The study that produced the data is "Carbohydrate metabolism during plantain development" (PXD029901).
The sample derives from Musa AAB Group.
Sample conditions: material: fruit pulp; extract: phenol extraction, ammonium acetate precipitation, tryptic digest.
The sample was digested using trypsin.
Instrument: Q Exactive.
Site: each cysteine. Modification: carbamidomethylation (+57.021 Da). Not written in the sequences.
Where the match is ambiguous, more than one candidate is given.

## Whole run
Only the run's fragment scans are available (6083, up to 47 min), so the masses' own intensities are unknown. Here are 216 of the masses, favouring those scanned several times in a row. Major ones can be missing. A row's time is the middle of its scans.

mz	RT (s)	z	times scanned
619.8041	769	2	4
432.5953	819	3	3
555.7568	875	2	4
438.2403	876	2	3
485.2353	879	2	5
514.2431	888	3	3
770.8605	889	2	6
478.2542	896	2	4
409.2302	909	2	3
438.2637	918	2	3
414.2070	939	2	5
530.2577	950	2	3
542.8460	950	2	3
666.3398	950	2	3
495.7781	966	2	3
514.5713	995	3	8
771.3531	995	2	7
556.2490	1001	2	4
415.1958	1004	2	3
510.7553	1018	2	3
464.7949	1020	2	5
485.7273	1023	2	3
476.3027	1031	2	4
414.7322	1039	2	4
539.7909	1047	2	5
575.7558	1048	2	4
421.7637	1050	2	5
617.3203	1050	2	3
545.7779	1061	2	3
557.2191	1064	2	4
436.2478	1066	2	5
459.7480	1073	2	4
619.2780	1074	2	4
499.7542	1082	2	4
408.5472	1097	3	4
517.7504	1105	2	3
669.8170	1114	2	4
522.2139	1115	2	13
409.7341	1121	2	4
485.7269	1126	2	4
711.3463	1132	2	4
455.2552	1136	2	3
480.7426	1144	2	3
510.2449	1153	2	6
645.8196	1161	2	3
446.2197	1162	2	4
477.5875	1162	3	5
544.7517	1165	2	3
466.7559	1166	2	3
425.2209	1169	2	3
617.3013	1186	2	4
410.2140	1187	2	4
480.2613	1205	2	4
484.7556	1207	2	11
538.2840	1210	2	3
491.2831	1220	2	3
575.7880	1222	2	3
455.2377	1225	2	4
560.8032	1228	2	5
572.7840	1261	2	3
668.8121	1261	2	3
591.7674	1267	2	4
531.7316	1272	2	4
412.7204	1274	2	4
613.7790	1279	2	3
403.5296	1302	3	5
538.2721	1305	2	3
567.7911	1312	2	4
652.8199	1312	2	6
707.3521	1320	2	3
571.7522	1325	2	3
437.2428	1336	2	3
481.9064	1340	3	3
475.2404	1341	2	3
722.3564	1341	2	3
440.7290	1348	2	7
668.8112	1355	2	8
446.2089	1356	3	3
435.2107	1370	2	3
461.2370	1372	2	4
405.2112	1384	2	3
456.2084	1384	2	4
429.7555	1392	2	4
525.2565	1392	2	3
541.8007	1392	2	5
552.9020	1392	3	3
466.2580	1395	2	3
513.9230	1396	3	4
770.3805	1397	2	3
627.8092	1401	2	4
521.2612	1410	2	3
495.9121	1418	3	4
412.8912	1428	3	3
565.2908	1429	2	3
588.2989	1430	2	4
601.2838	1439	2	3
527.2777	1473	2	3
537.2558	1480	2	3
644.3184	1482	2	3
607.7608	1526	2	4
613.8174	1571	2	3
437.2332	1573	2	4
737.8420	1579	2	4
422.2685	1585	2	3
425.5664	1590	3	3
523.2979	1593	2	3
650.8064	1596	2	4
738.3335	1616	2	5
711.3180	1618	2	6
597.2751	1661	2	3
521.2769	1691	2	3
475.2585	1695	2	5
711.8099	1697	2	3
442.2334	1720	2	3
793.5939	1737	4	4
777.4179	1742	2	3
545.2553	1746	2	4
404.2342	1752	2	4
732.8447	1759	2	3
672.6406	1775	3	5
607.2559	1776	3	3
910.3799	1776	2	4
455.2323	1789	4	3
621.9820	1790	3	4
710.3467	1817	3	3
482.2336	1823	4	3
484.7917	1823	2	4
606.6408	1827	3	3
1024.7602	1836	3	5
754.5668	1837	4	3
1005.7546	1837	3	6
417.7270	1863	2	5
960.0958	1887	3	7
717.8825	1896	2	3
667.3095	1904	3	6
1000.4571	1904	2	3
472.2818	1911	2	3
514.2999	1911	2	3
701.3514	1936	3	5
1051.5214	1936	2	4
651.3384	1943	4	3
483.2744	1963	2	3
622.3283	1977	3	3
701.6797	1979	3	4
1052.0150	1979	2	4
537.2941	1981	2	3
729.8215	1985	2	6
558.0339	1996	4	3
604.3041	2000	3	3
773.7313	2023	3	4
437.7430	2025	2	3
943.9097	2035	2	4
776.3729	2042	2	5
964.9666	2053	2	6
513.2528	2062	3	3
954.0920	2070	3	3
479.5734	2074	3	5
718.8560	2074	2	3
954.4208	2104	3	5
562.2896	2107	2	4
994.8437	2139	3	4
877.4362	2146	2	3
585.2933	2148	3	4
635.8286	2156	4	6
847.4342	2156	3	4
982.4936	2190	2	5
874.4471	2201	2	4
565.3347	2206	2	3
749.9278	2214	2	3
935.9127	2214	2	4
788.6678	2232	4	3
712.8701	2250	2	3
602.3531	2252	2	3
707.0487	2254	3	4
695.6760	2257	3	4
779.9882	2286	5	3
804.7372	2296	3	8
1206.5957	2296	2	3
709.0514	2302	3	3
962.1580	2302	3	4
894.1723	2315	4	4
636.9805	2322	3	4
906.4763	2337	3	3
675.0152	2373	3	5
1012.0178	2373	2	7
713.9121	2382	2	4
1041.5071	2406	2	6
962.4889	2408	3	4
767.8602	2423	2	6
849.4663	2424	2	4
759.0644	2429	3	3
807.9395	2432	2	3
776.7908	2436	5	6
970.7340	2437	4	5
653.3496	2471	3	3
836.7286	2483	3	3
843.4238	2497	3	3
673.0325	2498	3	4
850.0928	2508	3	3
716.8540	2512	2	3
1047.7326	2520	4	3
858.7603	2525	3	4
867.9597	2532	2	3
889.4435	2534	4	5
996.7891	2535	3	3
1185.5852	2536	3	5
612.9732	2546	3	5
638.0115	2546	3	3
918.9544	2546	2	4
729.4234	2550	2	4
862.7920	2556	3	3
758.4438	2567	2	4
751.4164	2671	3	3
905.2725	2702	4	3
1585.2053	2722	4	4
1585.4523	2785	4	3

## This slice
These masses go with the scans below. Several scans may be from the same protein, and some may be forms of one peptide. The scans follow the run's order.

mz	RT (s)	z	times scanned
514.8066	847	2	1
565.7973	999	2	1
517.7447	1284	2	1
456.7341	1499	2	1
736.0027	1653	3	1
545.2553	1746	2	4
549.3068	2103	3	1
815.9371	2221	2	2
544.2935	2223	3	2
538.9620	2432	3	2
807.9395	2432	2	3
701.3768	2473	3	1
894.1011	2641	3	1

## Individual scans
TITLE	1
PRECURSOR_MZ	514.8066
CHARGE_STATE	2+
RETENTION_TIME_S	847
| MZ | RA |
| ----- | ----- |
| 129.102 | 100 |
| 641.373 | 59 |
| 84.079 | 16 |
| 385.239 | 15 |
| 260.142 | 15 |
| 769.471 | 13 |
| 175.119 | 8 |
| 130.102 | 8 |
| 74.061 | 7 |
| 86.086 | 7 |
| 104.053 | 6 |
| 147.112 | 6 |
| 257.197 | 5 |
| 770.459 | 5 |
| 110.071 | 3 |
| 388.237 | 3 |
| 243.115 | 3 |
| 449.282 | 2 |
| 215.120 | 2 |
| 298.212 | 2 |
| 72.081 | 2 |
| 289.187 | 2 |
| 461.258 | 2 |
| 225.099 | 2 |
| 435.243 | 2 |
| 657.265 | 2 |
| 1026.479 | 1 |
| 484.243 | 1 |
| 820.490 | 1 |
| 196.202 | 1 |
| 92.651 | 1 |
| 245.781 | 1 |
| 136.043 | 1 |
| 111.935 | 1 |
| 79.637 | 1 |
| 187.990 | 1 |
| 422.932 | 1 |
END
Best match: MKKPNAAIR, 0.95
From: TPR (MUK42_29432, A0A9E7K0F6, Musa troglodytarum)
Fragment assignments:
175.119	y1
641.373	y6
769.471	y7
385.239	y7 2+
449.282	y8 2+
260.142	b2
388.237	b3
243.115	b2-NH3
257.197	internal-KK
104.053	M immonium

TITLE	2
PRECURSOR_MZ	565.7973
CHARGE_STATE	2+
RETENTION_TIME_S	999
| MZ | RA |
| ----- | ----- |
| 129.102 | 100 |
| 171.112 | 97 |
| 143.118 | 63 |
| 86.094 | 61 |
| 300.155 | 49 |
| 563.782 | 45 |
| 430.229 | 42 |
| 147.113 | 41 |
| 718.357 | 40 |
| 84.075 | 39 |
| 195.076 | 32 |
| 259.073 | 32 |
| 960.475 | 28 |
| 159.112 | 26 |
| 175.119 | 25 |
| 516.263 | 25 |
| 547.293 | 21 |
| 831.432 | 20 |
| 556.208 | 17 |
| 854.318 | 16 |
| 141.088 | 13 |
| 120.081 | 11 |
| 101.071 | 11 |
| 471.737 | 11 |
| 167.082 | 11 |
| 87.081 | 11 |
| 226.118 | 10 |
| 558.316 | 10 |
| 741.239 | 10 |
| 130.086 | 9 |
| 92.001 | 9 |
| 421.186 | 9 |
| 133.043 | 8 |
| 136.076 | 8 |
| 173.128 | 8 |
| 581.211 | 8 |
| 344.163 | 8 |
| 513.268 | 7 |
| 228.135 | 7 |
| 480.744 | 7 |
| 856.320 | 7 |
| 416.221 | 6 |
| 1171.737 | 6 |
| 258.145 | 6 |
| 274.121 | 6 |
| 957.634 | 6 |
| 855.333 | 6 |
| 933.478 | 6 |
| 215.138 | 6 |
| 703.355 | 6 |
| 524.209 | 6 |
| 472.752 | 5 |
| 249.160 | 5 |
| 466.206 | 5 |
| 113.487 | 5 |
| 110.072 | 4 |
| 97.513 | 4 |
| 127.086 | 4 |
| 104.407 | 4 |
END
Best match: VAEICKPGEK, 0.99
From: Succinate dehydrogenase [ubiquinone] flavoprotein subunit, mitochondrial (GSMUA_53940.1, A0A8D7ARE1, Musa acuminata)
Fragment assignments:
147.113	y1
430.229	y4
558.316	y5
718.357	y6
831.432	y7
416.221	y7 2+
960.475	y8
480.744	y8 2+
516.263	y9 2+
171.112	b2
300.155	b3
129.102	y1-H2O
130.086	y1-NH3
258.145	y2-H2O
471.737	y8-H2O 2+
143.118	a2
274.121	internal-IC
86.094	L/I immonium
133.043	C(cam) immonium

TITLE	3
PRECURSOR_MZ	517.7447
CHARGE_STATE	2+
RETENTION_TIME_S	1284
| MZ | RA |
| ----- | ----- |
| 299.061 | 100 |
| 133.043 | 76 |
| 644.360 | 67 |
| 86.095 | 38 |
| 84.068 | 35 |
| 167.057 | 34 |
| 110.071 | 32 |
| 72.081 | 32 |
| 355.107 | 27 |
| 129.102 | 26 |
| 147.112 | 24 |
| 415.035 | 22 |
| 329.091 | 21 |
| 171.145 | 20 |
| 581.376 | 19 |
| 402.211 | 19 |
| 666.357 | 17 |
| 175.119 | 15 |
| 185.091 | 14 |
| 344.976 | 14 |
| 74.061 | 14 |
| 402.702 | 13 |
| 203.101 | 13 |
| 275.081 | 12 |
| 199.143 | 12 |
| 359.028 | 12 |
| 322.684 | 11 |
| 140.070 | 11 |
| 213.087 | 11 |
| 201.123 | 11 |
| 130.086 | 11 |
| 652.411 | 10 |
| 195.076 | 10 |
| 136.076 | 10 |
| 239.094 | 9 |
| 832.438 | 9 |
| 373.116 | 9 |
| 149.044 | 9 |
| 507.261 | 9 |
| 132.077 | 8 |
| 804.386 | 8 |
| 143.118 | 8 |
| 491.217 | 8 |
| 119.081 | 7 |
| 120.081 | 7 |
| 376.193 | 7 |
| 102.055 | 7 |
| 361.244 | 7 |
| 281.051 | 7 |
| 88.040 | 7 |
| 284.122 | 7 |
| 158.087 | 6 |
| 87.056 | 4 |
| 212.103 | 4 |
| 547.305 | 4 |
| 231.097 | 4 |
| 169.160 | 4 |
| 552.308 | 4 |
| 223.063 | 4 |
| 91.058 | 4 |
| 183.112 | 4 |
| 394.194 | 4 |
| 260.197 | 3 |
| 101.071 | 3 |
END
Best match: ETCPADTLK, 0.99
From: (wild Malaysian banana) hypothetical protein (GSMUA_150830.1, A0A804JCM9, Musa acuminata)
Fragment assignments:
147.112	y1
260.197	y2
361.244	y3
547.305	y5
644.360	y6
322.684	y6 2+
804.386	y7
402.702	y7 2+
231.097	b2
129.102	y1-H2O
130.086	y1-NH3
213.087	b2-H2O
373.116	b3-H2O
102.055	a1
203.101	a2
284.122	internal-PAD
74.061	T immonium
86.095	L/I immonium
88.040	D immonium
133.043	C(cam) immonium

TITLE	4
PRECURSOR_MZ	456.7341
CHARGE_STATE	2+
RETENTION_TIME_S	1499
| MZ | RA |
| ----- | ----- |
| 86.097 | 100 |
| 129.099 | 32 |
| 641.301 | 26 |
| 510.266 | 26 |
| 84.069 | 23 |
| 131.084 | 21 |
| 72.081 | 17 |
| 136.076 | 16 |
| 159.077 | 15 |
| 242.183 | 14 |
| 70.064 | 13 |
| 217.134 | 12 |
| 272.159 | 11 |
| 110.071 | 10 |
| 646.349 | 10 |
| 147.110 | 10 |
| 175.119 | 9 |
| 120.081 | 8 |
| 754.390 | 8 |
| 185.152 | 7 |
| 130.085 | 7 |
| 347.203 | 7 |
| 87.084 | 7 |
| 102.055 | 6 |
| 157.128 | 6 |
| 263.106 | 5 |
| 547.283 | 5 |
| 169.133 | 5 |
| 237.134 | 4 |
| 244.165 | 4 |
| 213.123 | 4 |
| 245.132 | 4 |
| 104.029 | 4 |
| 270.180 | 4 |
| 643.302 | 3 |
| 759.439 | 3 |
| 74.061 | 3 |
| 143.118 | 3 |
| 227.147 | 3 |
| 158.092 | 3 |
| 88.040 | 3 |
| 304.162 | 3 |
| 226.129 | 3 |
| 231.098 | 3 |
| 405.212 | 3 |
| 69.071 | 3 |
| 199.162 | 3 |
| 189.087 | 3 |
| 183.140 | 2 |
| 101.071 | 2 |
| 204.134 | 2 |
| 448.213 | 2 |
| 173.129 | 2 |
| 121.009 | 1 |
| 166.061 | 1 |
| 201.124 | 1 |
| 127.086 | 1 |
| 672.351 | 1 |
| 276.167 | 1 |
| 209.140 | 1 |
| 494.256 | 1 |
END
Best match: SAIMYATR, 0.99
From: TPR (MUK42_29432, A0A9E7K0F6, Musa troglodytarum)
Fragment assignments:
175.119	y1
276.167	y2
347.203	y3
510.266	y4
641.301	y5
754.390	y6
159.077	b2
272.159	b3
158.092	y1-NH3
131.084	a2
244.165	a3
217.134	internal-IM-CO
245.132	internal-IM
74.061	T immonium
86.097	L/I immonium
136.076	Y immonium

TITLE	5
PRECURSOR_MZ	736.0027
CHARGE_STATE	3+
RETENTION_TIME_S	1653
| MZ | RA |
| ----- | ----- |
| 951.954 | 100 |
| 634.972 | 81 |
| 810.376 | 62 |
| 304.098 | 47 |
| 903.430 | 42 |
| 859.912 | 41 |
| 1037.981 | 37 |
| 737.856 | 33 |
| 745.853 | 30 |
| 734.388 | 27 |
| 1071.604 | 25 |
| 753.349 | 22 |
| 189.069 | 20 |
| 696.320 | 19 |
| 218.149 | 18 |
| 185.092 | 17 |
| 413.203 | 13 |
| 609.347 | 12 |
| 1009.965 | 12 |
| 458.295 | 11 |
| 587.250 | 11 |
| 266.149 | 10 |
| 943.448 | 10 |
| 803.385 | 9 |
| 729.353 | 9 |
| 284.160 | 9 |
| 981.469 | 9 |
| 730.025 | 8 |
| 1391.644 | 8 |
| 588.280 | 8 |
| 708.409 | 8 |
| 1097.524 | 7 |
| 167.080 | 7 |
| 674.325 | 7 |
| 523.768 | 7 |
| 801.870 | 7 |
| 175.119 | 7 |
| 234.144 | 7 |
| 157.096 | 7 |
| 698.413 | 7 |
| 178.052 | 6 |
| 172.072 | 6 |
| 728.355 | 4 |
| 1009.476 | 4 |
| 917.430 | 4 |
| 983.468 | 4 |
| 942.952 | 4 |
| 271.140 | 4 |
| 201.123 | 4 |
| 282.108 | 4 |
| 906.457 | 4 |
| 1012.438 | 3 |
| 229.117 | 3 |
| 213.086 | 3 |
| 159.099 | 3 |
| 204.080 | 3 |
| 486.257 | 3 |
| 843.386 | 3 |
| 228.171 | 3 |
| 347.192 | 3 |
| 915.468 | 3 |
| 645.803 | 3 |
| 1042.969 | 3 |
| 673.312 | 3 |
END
Best match: MGDPSVEVTDENRDVSQEAK, 0.99
From: TPR (MUK42_29432, A0A9E7K0F6, Musa troglodytarum)
Fragment assignments:
218.149	y2
347.192	y3
523.768	y9 2+
588.280	y10 2+
645.803	y11 2+
1391.644	y12
696.320	y12 2+
745.853	y13 2+
810.376	y14 2+
859.912	y15 2+
903.430	y16 2+
951.954	y17 2+
634.972	y17 3+
1009.476	y18 2+
673.312	y18 3+
1037.981	y19 2+
189.069	b2
304.098	b3
587.250	b6
201.123	y2-NH3
915.468	y8-NH3
801.870	y14-NH3 2+
942.952	y17-H2O 2+
943.448	y17-NH3 2+
157.096	internal-PS-CO
167.080	internal-PS-H2O
185.092	internal-PS
213.086	internal-DP
229.117	internal-VE
266.149	internal-PSV-H2O
284.160	internal-PSV
413.203	internal-PSVE

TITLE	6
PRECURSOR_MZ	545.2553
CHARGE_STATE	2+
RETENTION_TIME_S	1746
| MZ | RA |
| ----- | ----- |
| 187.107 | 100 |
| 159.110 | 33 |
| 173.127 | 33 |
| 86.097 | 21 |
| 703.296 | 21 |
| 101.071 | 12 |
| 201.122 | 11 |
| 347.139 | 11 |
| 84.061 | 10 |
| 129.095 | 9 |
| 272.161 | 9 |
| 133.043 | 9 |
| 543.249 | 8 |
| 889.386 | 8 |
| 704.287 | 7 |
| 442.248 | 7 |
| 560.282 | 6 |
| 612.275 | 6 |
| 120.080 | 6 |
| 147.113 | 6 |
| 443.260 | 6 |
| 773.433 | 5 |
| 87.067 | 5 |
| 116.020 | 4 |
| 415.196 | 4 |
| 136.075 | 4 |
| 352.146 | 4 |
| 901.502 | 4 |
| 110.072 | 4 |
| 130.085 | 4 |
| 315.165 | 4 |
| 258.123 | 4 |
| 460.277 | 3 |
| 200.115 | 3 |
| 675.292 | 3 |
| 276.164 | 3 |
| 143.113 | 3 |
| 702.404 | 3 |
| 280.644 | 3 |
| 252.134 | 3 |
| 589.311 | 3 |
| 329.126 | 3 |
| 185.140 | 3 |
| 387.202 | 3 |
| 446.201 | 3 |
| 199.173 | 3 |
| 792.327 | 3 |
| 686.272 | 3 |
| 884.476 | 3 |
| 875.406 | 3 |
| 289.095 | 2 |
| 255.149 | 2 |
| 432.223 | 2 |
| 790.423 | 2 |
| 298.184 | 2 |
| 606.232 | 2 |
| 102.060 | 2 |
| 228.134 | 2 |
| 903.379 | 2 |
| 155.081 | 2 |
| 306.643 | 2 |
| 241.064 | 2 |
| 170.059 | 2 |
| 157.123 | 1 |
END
Best match: SLPPGYQCPA, 0.90
From: (wild Malaysian banana) hypothetical protein (GSMUA_150830.1, A0A804JCM9, Musa acuminata)
Fragment assignments:
187.107	y2
347.139	y3
792.327	y7
889.386	y8
201.122	b2
329.126	y3-H2O
173.127	a2
155.081	internal-PG
252.134	internal-PPG
289.095	internal-QC
415.196	internal-PPGY
446.201	internal-PGYQ
606.232	internal-PGYQC
86.097	L/I immonium
101.071	Q immonium
133.043	C(cam) immonium
136.075	Y immonium

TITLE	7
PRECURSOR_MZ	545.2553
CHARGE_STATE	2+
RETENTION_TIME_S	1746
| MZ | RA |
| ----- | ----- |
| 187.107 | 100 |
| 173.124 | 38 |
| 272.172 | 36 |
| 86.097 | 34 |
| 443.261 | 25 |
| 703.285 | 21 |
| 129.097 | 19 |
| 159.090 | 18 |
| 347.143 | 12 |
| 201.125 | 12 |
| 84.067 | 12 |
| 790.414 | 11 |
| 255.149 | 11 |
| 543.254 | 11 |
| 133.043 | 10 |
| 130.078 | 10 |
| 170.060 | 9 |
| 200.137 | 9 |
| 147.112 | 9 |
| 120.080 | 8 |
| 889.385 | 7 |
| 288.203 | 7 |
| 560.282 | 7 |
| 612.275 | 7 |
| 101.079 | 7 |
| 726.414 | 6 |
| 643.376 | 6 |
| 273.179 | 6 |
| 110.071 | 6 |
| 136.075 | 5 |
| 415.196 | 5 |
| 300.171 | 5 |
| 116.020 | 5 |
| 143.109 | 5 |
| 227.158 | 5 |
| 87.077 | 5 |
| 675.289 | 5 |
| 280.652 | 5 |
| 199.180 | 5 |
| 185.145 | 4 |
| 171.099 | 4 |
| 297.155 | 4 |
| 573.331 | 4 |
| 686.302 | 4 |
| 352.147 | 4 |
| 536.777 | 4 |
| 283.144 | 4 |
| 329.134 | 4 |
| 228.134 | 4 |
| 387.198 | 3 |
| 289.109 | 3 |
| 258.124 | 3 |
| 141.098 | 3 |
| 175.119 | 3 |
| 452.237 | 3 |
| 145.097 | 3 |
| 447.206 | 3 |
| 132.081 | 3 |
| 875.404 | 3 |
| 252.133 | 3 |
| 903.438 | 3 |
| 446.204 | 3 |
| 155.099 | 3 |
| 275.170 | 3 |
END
The same precursor as scan 6 and at about the same time. Recurring here: that scan's b2, y2, y3 and y8.
Best match: SLPPGYQCPA, 0.90
From: (wild Malaysian banana) hypothetical protein (GSMUA_150830.1, A0A804JCM9, Musa acuminata)
Fragment assignments:
187.107	y2
347.143	y3
889.385	y8
201.125	b2
252.133	internal-PPG
415.196	internal-PPGY
446.204	internal-PGYQ
543.254	internal-PPGYQ
703.285	internal-PPGYQC
86.097	L/I immonium
133.043	C(cam) immonium
136.075	Y immonium

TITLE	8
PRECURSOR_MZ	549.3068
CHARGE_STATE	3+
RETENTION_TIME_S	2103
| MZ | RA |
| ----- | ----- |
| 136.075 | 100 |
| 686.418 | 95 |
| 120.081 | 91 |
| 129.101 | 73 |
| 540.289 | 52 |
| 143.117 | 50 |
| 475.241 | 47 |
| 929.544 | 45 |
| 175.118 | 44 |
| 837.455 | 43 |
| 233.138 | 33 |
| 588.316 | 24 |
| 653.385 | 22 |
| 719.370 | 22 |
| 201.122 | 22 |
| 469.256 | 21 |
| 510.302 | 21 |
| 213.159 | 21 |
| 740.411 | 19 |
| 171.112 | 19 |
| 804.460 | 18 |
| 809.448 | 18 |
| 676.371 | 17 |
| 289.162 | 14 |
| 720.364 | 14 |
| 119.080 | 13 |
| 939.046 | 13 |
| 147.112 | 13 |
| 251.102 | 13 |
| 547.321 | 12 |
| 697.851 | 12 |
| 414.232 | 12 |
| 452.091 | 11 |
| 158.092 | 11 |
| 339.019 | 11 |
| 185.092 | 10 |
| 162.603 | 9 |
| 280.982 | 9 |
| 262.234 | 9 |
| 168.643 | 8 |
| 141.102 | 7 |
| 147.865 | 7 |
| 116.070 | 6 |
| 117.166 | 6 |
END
Best match: KNPAVLADPSIAFFR, 0.99
From: TPR (MUK42_29432, A0A9E7K0F6, Musa troglodytarum)
Fragment assignments:
175.118	y1
469.256	y3
540.289	y4
653.385	y5
740.411	y6
837.455	y7
510.302	b5
809.448	b8
158.092	y1-NH3
120.081	F immonium

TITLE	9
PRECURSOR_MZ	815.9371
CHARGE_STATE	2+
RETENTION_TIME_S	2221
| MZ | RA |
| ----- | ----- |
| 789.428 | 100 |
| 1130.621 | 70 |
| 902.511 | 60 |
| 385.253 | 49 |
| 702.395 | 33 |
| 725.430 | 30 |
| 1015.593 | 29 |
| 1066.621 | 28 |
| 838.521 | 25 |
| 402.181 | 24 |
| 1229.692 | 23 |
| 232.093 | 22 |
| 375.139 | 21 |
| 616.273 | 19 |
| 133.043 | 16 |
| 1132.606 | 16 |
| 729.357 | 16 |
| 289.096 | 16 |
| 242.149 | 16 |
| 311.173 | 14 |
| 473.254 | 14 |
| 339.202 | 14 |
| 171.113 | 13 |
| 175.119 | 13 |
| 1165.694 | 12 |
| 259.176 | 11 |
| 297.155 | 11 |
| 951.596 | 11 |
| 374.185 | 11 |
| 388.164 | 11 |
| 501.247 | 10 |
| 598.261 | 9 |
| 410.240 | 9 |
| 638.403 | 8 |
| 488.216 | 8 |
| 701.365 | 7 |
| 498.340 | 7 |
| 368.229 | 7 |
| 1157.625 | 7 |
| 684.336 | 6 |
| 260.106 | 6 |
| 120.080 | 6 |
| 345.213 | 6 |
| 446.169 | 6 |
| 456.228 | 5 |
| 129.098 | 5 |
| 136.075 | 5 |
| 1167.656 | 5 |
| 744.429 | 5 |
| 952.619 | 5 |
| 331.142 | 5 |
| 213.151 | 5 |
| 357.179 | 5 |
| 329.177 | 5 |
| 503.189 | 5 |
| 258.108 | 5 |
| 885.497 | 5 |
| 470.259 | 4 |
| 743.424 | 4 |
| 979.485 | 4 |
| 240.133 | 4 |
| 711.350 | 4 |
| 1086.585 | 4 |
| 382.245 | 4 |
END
Best match: LGACVDLISGM[Oxidation]IPIR, 0.99
From: (wild Malaysian banana) hypothetical protein (GSMUA_150830.1, A0A804JCM9, Musa acuminata)
Fragment assignments:
175.119	y1
385.253	y3
498.340	y4
702.395	y6
789.428	y7
902.511	y8
1015.593	y9
1130.621	y10
1229.692	y11
171.113	b2
242.149	b3
402.181	b4
501.247	b5
616.273	b6
729.357	b7
368.229	y3-NH3
725.430	y7-CH4SO
951.596	y9-CH4SO
1066.621	y10-CH4SO
1165.694	y11-CH4SO
598.261	b6-H2O
711.350	b7-H2O
374.185	a4
473.254	a5
701.365	a7
260.106	internal-CV
289.096	internal-GAC
331.142	internal-ACV
388.164	internal-GACV
446.169	internal-ACVD
488.216	internal-CVDL
133.043	C(cam) immonium

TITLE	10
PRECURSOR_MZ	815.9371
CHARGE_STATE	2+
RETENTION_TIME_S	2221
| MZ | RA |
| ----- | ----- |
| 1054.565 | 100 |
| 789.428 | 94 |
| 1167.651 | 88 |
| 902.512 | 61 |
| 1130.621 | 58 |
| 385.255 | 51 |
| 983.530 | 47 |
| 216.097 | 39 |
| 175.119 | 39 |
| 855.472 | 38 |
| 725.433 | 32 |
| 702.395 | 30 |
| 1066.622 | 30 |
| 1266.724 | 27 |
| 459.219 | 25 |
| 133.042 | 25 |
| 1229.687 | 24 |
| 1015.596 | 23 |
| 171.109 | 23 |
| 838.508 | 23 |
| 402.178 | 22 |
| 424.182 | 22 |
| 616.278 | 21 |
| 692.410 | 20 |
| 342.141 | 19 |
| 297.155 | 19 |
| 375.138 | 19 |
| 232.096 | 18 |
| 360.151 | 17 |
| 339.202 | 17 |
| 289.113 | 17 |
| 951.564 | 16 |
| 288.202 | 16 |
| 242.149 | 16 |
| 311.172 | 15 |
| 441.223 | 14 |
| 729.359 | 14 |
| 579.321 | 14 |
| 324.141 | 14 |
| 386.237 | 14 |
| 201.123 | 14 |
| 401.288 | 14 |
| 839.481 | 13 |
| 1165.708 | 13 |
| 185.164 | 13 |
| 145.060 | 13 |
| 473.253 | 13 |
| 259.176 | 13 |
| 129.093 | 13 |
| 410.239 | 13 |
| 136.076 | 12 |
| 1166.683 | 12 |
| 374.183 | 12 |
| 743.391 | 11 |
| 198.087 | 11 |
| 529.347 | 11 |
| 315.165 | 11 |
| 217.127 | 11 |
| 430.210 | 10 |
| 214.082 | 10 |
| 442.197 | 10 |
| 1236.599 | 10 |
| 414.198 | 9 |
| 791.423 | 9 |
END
Same precursor as scan 9 and at about the same time. Shared peaks include scan 9's y1, y3, y6, y7, y8, y9, y10 and y11.
Best match: LGACVDLISGM[Oxidation]IPIR, 0.99
From: (wild Malaysian banana) hypothetical protein (GSMUA_150830.1, A0A804JCM9, Musa acuminata)
Fragment assignments:
175.119	y1
288.202	y2
385.255	y3
702.395	y6
789.428	y7
902.512	y8
1015.596	y9
1130.621	y10
1229.687	y11
242.149	b3
402.178	b4
616.278	b6
729.359	b7
725.433	y7-CH4SO
838.508	y8-CH4SO
1066.622	y10-CH4SO
374.183	a4
133.042	C(cam) immonium

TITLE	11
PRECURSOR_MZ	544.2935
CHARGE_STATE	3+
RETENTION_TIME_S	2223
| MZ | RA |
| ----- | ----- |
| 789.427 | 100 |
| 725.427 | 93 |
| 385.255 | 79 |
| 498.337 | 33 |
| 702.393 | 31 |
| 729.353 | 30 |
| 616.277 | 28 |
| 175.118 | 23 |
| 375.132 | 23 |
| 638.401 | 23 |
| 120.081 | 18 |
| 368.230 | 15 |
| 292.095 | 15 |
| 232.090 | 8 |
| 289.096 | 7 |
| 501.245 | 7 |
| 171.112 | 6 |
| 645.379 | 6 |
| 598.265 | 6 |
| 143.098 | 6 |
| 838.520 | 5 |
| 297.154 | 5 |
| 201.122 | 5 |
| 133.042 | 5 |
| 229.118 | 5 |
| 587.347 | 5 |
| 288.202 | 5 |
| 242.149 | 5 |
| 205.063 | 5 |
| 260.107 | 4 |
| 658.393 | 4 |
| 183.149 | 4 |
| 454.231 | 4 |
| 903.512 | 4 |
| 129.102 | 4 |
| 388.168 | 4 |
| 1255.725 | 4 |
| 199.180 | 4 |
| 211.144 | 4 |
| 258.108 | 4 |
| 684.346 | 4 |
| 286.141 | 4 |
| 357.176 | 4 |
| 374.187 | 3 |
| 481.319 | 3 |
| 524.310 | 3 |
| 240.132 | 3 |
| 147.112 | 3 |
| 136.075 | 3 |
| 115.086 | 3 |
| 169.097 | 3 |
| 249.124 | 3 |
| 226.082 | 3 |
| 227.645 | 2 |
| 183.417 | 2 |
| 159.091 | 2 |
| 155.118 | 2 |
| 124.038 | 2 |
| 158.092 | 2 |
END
Same neutral mass as scan 9, in a different charge state and at about the same time. Shared peaks include scan 9's b5, b6, b7, y1, y3, y4, y6 and y7.
Best match: LGACVDLISGM[Oxidation]IPIR, 0.99
From: (wild Malaysian banana) hypothetical protein (GSMUA_150830.1, A0A804JCM9, Musa acuminata)
Fragment assignments:
175.118	y1
288.202	y2
385.255	y3
498.337	y4
645.379	y5
702.393	y6
789.427	y7
171.112	b2
242.149	b3
501.245	b5
616.277	b6
729.353	b7
158.092	y1-NH3
368.230	y3-NH3
638.401	y6-CH4SO
725.427	y7-CH4SO
598.265	b6-H2O
183.149	internal-IP-CO
201.122	internal-IS
205.063	internal-GM[Oxidation]
211.144	internal-IP
229.118	internal-DL
260.107	internal-CV
289.096	internal-GAC
292.095	internal-SGM[Oxidation]
375.132	internal-CVD
133.042	C(cam) immonium

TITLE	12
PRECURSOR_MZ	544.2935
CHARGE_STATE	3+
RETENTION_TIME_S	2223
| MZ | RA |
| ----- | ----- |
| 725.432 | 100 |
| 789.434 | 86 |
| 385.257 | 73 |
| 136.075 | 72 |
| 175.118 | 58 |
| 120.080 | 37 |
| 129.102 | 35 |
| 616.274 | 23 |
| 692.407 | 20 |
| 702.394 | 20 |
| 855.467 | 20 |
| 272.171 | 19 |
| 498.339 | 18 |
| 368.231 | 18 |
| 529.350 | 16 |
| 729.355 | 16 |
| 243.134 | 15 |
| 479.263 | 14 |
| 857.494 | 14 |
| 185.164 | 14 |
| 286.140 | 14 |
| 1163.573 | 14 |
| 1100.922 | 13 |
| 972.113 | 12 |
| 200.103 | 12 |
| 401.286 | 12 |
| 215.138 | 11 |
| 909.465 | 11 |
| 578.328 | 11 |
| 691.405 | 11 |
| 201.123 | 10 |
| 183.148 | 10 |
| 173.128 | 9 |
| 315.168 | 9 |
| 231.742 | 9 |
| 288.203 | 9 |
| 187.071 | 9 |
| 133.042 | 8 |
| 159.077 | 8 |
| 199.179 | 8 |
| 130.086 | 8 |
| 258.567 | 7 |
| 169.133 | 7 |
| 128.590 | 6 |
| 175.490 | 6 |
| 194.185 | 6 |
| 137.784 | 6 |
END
Same precursor as scan 11 and at about the same time. Recurring here: scan 11's b6, b7, y1, y2, y3, y4, y6 and y7.
Best match: LGACVDLISGM[Oxidation]IPIR, 0.99
From: (wild Malaysian banana) hypothetical protein (GSMUA_150830.1, A0A804JCM9, Musa acuminata)
Fragment assignments:
175.118	y1
288.203	y2
385.257	y3
498.339	y4
702.394	y6
789.434	y7
616.274	b6
729.355	b7
368.231	y3-NH3
725.432	y7-CH4SO
133.042	C(cam) immonium

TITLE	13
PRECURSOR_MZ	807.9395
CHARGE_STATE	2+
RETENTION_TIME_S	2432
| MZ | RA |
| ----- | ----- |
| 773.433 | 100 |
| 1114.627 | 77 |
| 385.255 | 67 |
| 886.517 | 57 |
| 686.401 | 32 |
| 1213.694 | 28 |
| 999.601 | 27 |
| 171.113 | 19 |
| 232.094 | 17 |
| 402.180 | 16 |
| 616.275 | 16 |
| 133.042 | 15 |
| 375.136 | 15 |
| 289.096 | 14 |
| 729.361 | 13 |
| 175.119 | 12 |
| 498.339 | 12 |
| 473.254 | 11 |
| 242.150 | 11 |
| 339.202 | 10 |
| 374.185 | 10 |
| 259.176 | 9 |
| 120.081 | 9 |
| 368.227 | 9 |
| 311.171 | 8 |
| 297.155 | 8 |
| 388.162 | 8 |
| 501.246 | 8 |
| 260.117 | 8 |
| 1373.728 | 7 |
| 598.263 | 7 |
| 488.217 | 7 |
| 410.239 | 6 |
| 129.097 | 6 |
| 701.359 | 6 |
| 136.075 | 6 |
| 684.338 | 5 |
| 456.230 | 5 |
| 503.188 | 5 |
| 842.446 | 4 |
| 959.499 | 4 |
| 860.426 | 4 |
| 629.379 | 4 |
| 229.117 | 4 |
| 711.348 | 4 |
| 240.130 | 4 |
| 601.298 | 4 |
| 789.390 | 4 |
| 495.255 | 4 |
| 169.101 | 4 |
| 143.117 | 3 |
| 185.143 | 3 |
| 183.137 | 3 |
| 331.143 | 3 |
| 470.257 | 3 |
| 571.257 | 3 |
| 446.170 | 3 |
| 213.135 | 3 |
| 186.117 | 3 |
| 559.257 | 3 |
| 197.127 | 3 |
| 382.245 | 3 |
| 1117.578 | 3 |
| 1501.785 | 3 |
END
Relative to scan 11, the neutral mass is about 15.99 Da lighter. The peaks in common include that scan's b2, b3, b5, b6, b7, y1, y3 and y4. Moved by the same mass: scan 11's y5 to 629.379, y6 to 686.401, y7 to 773.433.
Best match: LGACVDLISGMIPIR, 0.99
From: (wild Malaysian banana) hypothetical protein (GSMUA_150830.1, A0A804JCM9, Musa acuminata)
Fragment assignments:
175.119	y1
385.255	y3
498.339	y4
629.379	y5
686.401	y6
773.433	y7
886.517	y8
999.601	y9
1114.627	y10
1213.694	y11
1373.728	y12
1501.785	y14
171.113	b2
242.150	b3
402.180	b4
501.246	b5
616.275	b6
729.361	b7
842.446	b8
368.227	y3-NH3
598.263	b6-H2O
711.348	b7-H2O
143.117	a2
374.185	a4
473.254	a5
701.359	a7
229.117	internal-DL
289.096	internal-GAC
331.143	internal-ACV
388.162	internal-GACV
446.170	internal-ACVD
488.217	internal-CVDL
133.042	C(cam) immonium

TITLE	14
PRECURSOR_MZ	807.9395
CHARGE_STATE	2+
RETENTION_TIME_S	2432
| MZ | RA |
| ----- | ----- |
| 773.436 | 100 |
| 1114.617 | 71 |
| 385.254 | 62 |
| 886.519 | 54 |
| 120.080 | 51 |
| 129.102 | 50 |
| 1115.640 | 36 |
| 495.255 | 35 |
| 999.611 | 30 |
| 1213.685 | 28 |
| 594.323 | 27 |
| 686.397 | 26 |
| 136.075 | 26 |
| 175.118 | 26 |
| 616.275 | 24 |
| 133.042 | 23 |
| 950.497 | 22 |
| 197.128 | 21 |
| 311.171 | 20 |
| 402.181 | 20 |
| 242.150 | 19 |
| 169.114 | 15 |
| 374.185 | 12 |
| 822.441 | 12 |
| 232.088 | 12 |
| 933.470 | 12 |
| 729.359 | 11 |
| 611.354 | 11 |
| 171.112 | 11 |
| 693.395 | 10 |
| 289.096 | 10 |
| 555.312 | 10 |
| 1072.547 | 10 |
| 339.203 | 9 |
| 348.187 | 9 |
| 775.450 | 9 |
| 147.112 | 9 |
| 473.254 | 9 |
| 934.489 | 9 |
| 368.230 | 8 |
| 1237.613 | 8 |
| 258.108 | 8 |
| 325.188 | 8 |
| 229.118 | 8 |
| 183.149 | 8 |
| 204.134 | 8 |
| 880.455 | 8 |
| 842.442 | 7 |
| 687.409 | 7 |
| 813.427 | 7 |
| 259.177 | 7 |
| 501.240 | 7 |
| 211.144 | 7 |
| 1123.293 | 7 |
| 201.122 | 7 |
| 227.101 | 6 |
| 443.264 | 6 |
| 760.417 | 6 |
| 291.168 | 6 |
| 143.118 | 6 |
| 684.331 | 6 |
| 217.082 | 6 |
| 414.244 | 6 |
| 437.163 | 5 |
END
Same precursor as scan 13 and at about the same time. Recurring here: that scan's y1, y3, y6, y7, y8, y9, y10 and y11.
Best match: LGACVDLISGMIPIR, 0.99
From: (wild Malaysian banana) hypothetical protein (GSMUA_150830.1, A0A804JCM9, Musa acuminata)
Fragment assignments:
175.118	y1
385.254	y3
686.397	y6
773.436	y7
886.519	y8
999.611	y9
1114.617	y10
1213.685	y11
171.112	b2
242.150	b3
402.181	b4
501.240	b5
616.275	b6
729.359	b7
842.442	b8
368.230	y3-NH3
143.118	a2
374.185	a4
473.254	a5
183.149	internal-IP-CO
201.122	internal-IS
211.144	internal-IP
229.118	internal-DL
289.096	internal-GAC
133.042	C(cam) immonium

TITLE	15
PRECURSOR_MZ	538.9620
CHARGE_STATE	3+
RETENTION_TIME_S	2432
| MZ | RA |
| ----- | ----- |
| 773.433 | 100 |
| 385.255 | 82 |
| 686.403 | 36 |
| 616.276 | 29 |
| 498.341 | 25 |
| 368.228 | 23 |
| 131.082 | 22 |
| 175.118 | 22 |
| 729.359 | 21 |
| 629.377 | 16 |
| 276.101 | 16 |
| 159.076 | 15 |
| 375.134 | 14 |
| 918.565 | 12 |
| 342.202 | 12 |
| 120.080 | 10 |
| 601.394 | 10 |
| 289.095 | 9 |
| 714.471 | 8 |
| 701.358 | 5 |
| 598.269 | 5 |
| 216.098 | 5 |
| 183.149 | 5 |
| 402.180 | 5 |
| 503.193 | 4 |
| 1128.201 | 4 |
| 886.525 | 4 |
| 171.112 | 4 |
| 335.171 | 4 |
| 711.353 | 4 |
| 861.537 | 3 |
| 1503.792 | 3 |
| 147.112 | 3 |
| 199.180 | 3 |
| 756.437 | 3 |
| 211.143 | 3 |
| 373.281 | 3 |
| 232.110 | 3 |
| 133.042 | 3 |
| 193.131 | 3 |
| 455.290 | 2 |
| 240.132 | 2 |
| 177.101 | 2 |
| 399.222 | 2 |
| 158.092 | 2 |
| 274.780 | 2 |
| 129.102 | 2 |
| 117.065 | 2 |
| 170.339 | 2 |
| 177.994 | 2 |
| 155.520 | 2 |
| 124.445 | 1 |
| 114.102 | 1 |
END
Same neutral mass as scan 13, in a different charge state and at about the same time. The peaks in common include scan 13's b7, y1, y3, y4, y5, y6, y7 and y8.
Best match: LGACVDLISGMIPIR, 0.99
From: (wild Malaysian banana) hypothetical protein (GSMUA_150830.1, A0A804JCM9, Musa acuminata)
Fragment assignments:
175.118	y1
385.255	y3
193.131	y3 2+
498.341	y4
629.377	y5
686.403	y6
773.433	y7
886.525	y8
171.112	b2
402.180	b4
616.276	b6
729.359	b7
158.092	y1-NH3
368.228	y3-NH3
598.269	b6-H2O
711.353	b7-H2O
183.149	internal-IP-CO
211.143	internal-IP
276.101	internal-SGM
289.095	internal-GAC
342.202	internal-DLI
375.134	internal-CVD
133.042	C(cam) immonium

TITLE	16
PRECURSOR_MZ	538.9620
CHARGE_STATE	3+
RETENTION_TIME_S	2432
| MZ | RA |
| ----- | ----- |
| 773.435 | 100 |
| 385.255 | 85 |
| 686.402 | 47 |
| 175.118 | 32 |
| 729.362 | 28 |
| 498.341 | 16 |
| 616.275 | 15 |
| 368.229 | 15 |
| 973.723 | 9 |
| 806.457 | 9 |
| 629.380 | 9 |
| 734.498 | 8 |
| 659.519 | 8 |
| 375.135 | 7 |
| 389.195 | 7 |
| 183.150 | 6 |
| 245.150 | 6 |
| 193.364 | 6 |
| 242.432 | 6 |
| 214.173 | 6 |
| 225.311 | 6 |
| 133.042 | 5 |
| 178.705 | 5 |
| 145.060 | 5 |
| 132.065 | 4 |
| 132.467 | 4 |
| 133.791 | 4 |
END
The same precursor as scan 15 and at about the same time. The peaks in common include that scan's b6, b7, y1, y3, y4, y5, y6 and y7.
Best match: LGACVDLISGMIPIR, 0.99
From: (wild Malaysian banana) hypothetical protein (GSMUA_150830.1, A0A804JCM9, Musa acuminata)
Fragment assignments:
175.118	y1
385.255	y3
498.341	y4
629.380	y5
686.402	y6
773.435	y7
616.275	b6
729.362	b7
368.229	y3-NH3
145.060	internal-SG
375.135	internal-CVD
133.042	C(cam) immonium

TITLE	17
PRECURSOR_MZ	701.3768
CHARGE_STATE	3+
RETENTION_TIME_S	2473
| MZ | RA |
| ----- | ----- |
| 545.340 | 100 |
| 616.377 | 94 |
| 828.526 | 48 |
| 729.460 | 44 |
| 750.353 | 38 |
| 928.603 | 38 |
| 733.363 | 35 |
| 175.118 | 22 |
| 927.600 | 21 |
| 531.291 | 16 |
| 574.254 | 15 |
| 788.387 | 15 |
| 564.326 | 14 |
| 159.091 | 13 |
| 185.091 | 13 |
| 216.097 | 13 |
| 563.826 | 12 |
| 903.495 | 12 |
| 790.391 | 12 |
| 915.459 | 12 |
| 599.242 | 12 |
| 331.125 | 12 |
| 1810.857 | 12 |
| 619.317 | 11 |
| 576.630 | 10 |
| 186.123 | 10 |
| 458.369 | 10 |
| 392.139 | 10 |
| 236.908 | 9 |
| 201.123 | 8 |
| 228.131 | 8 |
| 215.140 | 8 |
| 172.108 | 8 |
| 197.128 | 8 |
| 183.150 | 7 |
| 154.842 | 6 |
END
Best match: SQDAAAGDGTTTVVVLAGSLLR, 0.90
From: T-complex protein 1 subunit delta (GSMUA_196660.1, A0A804IEU8, Musa acuminata)
Fragment assignments:
175.118	y1
545.340	y5
616.377	y6
729.460	y7
828.526	y8
927.600	y9
216.097	b2
331.125	b3
201.123	internal-TV

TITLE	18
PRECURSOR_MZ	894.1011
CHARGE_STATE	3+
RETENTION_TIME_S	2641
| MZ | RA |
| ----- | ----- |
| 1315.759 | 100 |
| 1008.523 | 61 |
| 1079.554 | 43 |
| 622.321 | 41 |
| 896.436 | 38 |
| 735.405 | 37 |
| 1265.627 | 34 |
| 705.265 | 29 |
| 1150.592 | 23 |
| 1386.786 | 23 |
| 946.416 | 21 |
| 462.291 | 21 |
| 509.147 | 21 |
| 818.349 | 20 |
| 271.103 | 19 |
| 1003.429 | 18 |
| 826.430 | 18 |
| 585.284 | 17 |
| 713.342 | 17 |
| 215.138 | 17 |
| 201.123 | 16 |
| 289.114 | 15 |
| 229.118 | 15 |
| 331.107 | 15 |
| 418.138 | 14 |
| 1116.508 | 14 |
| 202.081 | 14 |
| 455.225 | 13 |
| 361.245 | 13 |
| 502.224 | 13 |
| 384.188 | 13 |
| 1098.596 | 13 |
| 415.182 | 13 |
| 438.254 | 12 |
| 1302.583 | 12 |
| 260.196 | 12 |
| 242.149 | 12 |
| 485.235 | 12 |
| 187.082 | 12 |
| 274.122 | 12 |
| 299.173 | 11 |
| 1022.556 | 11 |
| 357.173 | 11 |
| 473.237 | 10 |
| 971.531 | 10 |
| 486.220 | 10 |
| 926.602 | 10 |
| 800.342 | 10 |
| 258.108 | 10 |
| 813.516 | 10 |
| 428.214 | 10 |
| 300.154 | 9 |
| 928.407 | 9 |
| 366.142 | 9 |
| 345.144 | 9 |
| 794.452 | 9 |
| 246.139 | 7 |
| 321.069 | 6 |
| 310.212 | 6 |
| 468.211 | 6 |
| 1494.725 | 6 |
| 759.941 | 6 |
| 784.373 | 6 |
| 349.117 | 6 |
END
Best match: STCCPVLQGLADLDAALCLCTTIK, 0.99
From: (wild Malaysian banana) hypothetical protein (GSMUA_150830.1, A0A804JCM9, Musa acuminata)
Fragment assignments:
260.196	y2
361.245	y3
462.291	y4
622.321	y5
735.405	y6
1008.523	y8
1079.554	y9
1150.592	y10
1265.627	y11
349.117	b3
509.147	b4
705.265	b6
818.349	b7
946.416	b8
1003.429	b9
1116.508	b10
1302.583	b12
331.107	b3-H2O
800.342	b7-H2O
928.407	b8-H2O
201.123	internal-DL-CO
215.138	internal-TI
229.118	internal-DL
242.149	internal-LQ
258.108	internal-DAA
274.122	internal-LC
299.173	internal-LQG
300.154	internal-LAD
310.212	internal-PVL
321.069	internal-CC
357.173	internal-GLAD
415.182	internal-ADLD

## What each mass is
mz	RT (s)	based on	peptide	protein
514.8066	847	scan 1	MKKPNAAIR	TPR (A0A9E7K0F6)
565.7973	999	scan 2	VAEICKPGEK	Succinate dehydrogenase [ubiquinone] flavoprotein subunit, mitochondrial (A0A8D7ARE1)
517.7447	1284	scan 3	ETCPADTLK	(wild Malaysian banana) hypothetical protein (A0A804JCM9)
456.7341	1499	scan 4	SAIMYATR	TPR (A0A9E7K0F6)
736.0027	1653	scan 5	MGDPSVEVTDENRDVSQEAK	TPR (A0A9E7K0F6)
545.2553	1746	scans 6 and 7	SLPPGYQCPA	(wild Malaysian banana) hypothetical protein (A0A804JCM9)
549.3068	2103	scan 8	KNPAVLADPSIAFFR	TPR (A0A9E7K0F6)
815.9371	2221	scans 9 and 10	LGACVDLISGM[Oxidation]IPIR	(wild Malaysian banana) hypothetical protein (A0A804JCM9)
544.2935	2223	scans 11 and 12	LGACVDLISGM[Oxidation]IPIR	(wild Malaysian banana) hypothetical protein (A0A804JCM9)
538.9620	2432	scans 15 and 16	LGACVDLISGMIPIR	(wild Malaysian banana) hypothetical protein (A0A804JCM9)
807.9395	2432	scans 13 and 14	LGACVDLISGMIPIR	(wild Malaysian banana) hypothetical protein (A0A804JCM9)
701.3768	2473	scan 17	SQDAAAGDGTTTVVVLAGSLLR	T-complex protein 1 subunit delta (A0A804IEU8)
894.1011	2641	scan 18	STCCPVLQGLADLDAALCLCTTIK	(wild Malaysian banana) hypothetical protein (A0A804JCM9)

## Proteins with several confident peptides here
- Scans 1, 4, 5 and 8: 4 peptides of TPR (MUK42_29432, A0A9E7K0F6, Musa troglodytarum). These scans cover residues 18-32, 111-130, 159-166 and 173-181 of its 377 residues.
- Scans 3, 6, 7, 9, 10, 11, 12, 13, 14, 15, 16 and 18: 4 peptides of (wild Malaysian banana) hypothetical protein (GSMUA_150830.1, A0A804JCM9, Musa acuminata). These scans cover residues 172-195, 202-225 and 248-257 of its 257 residues.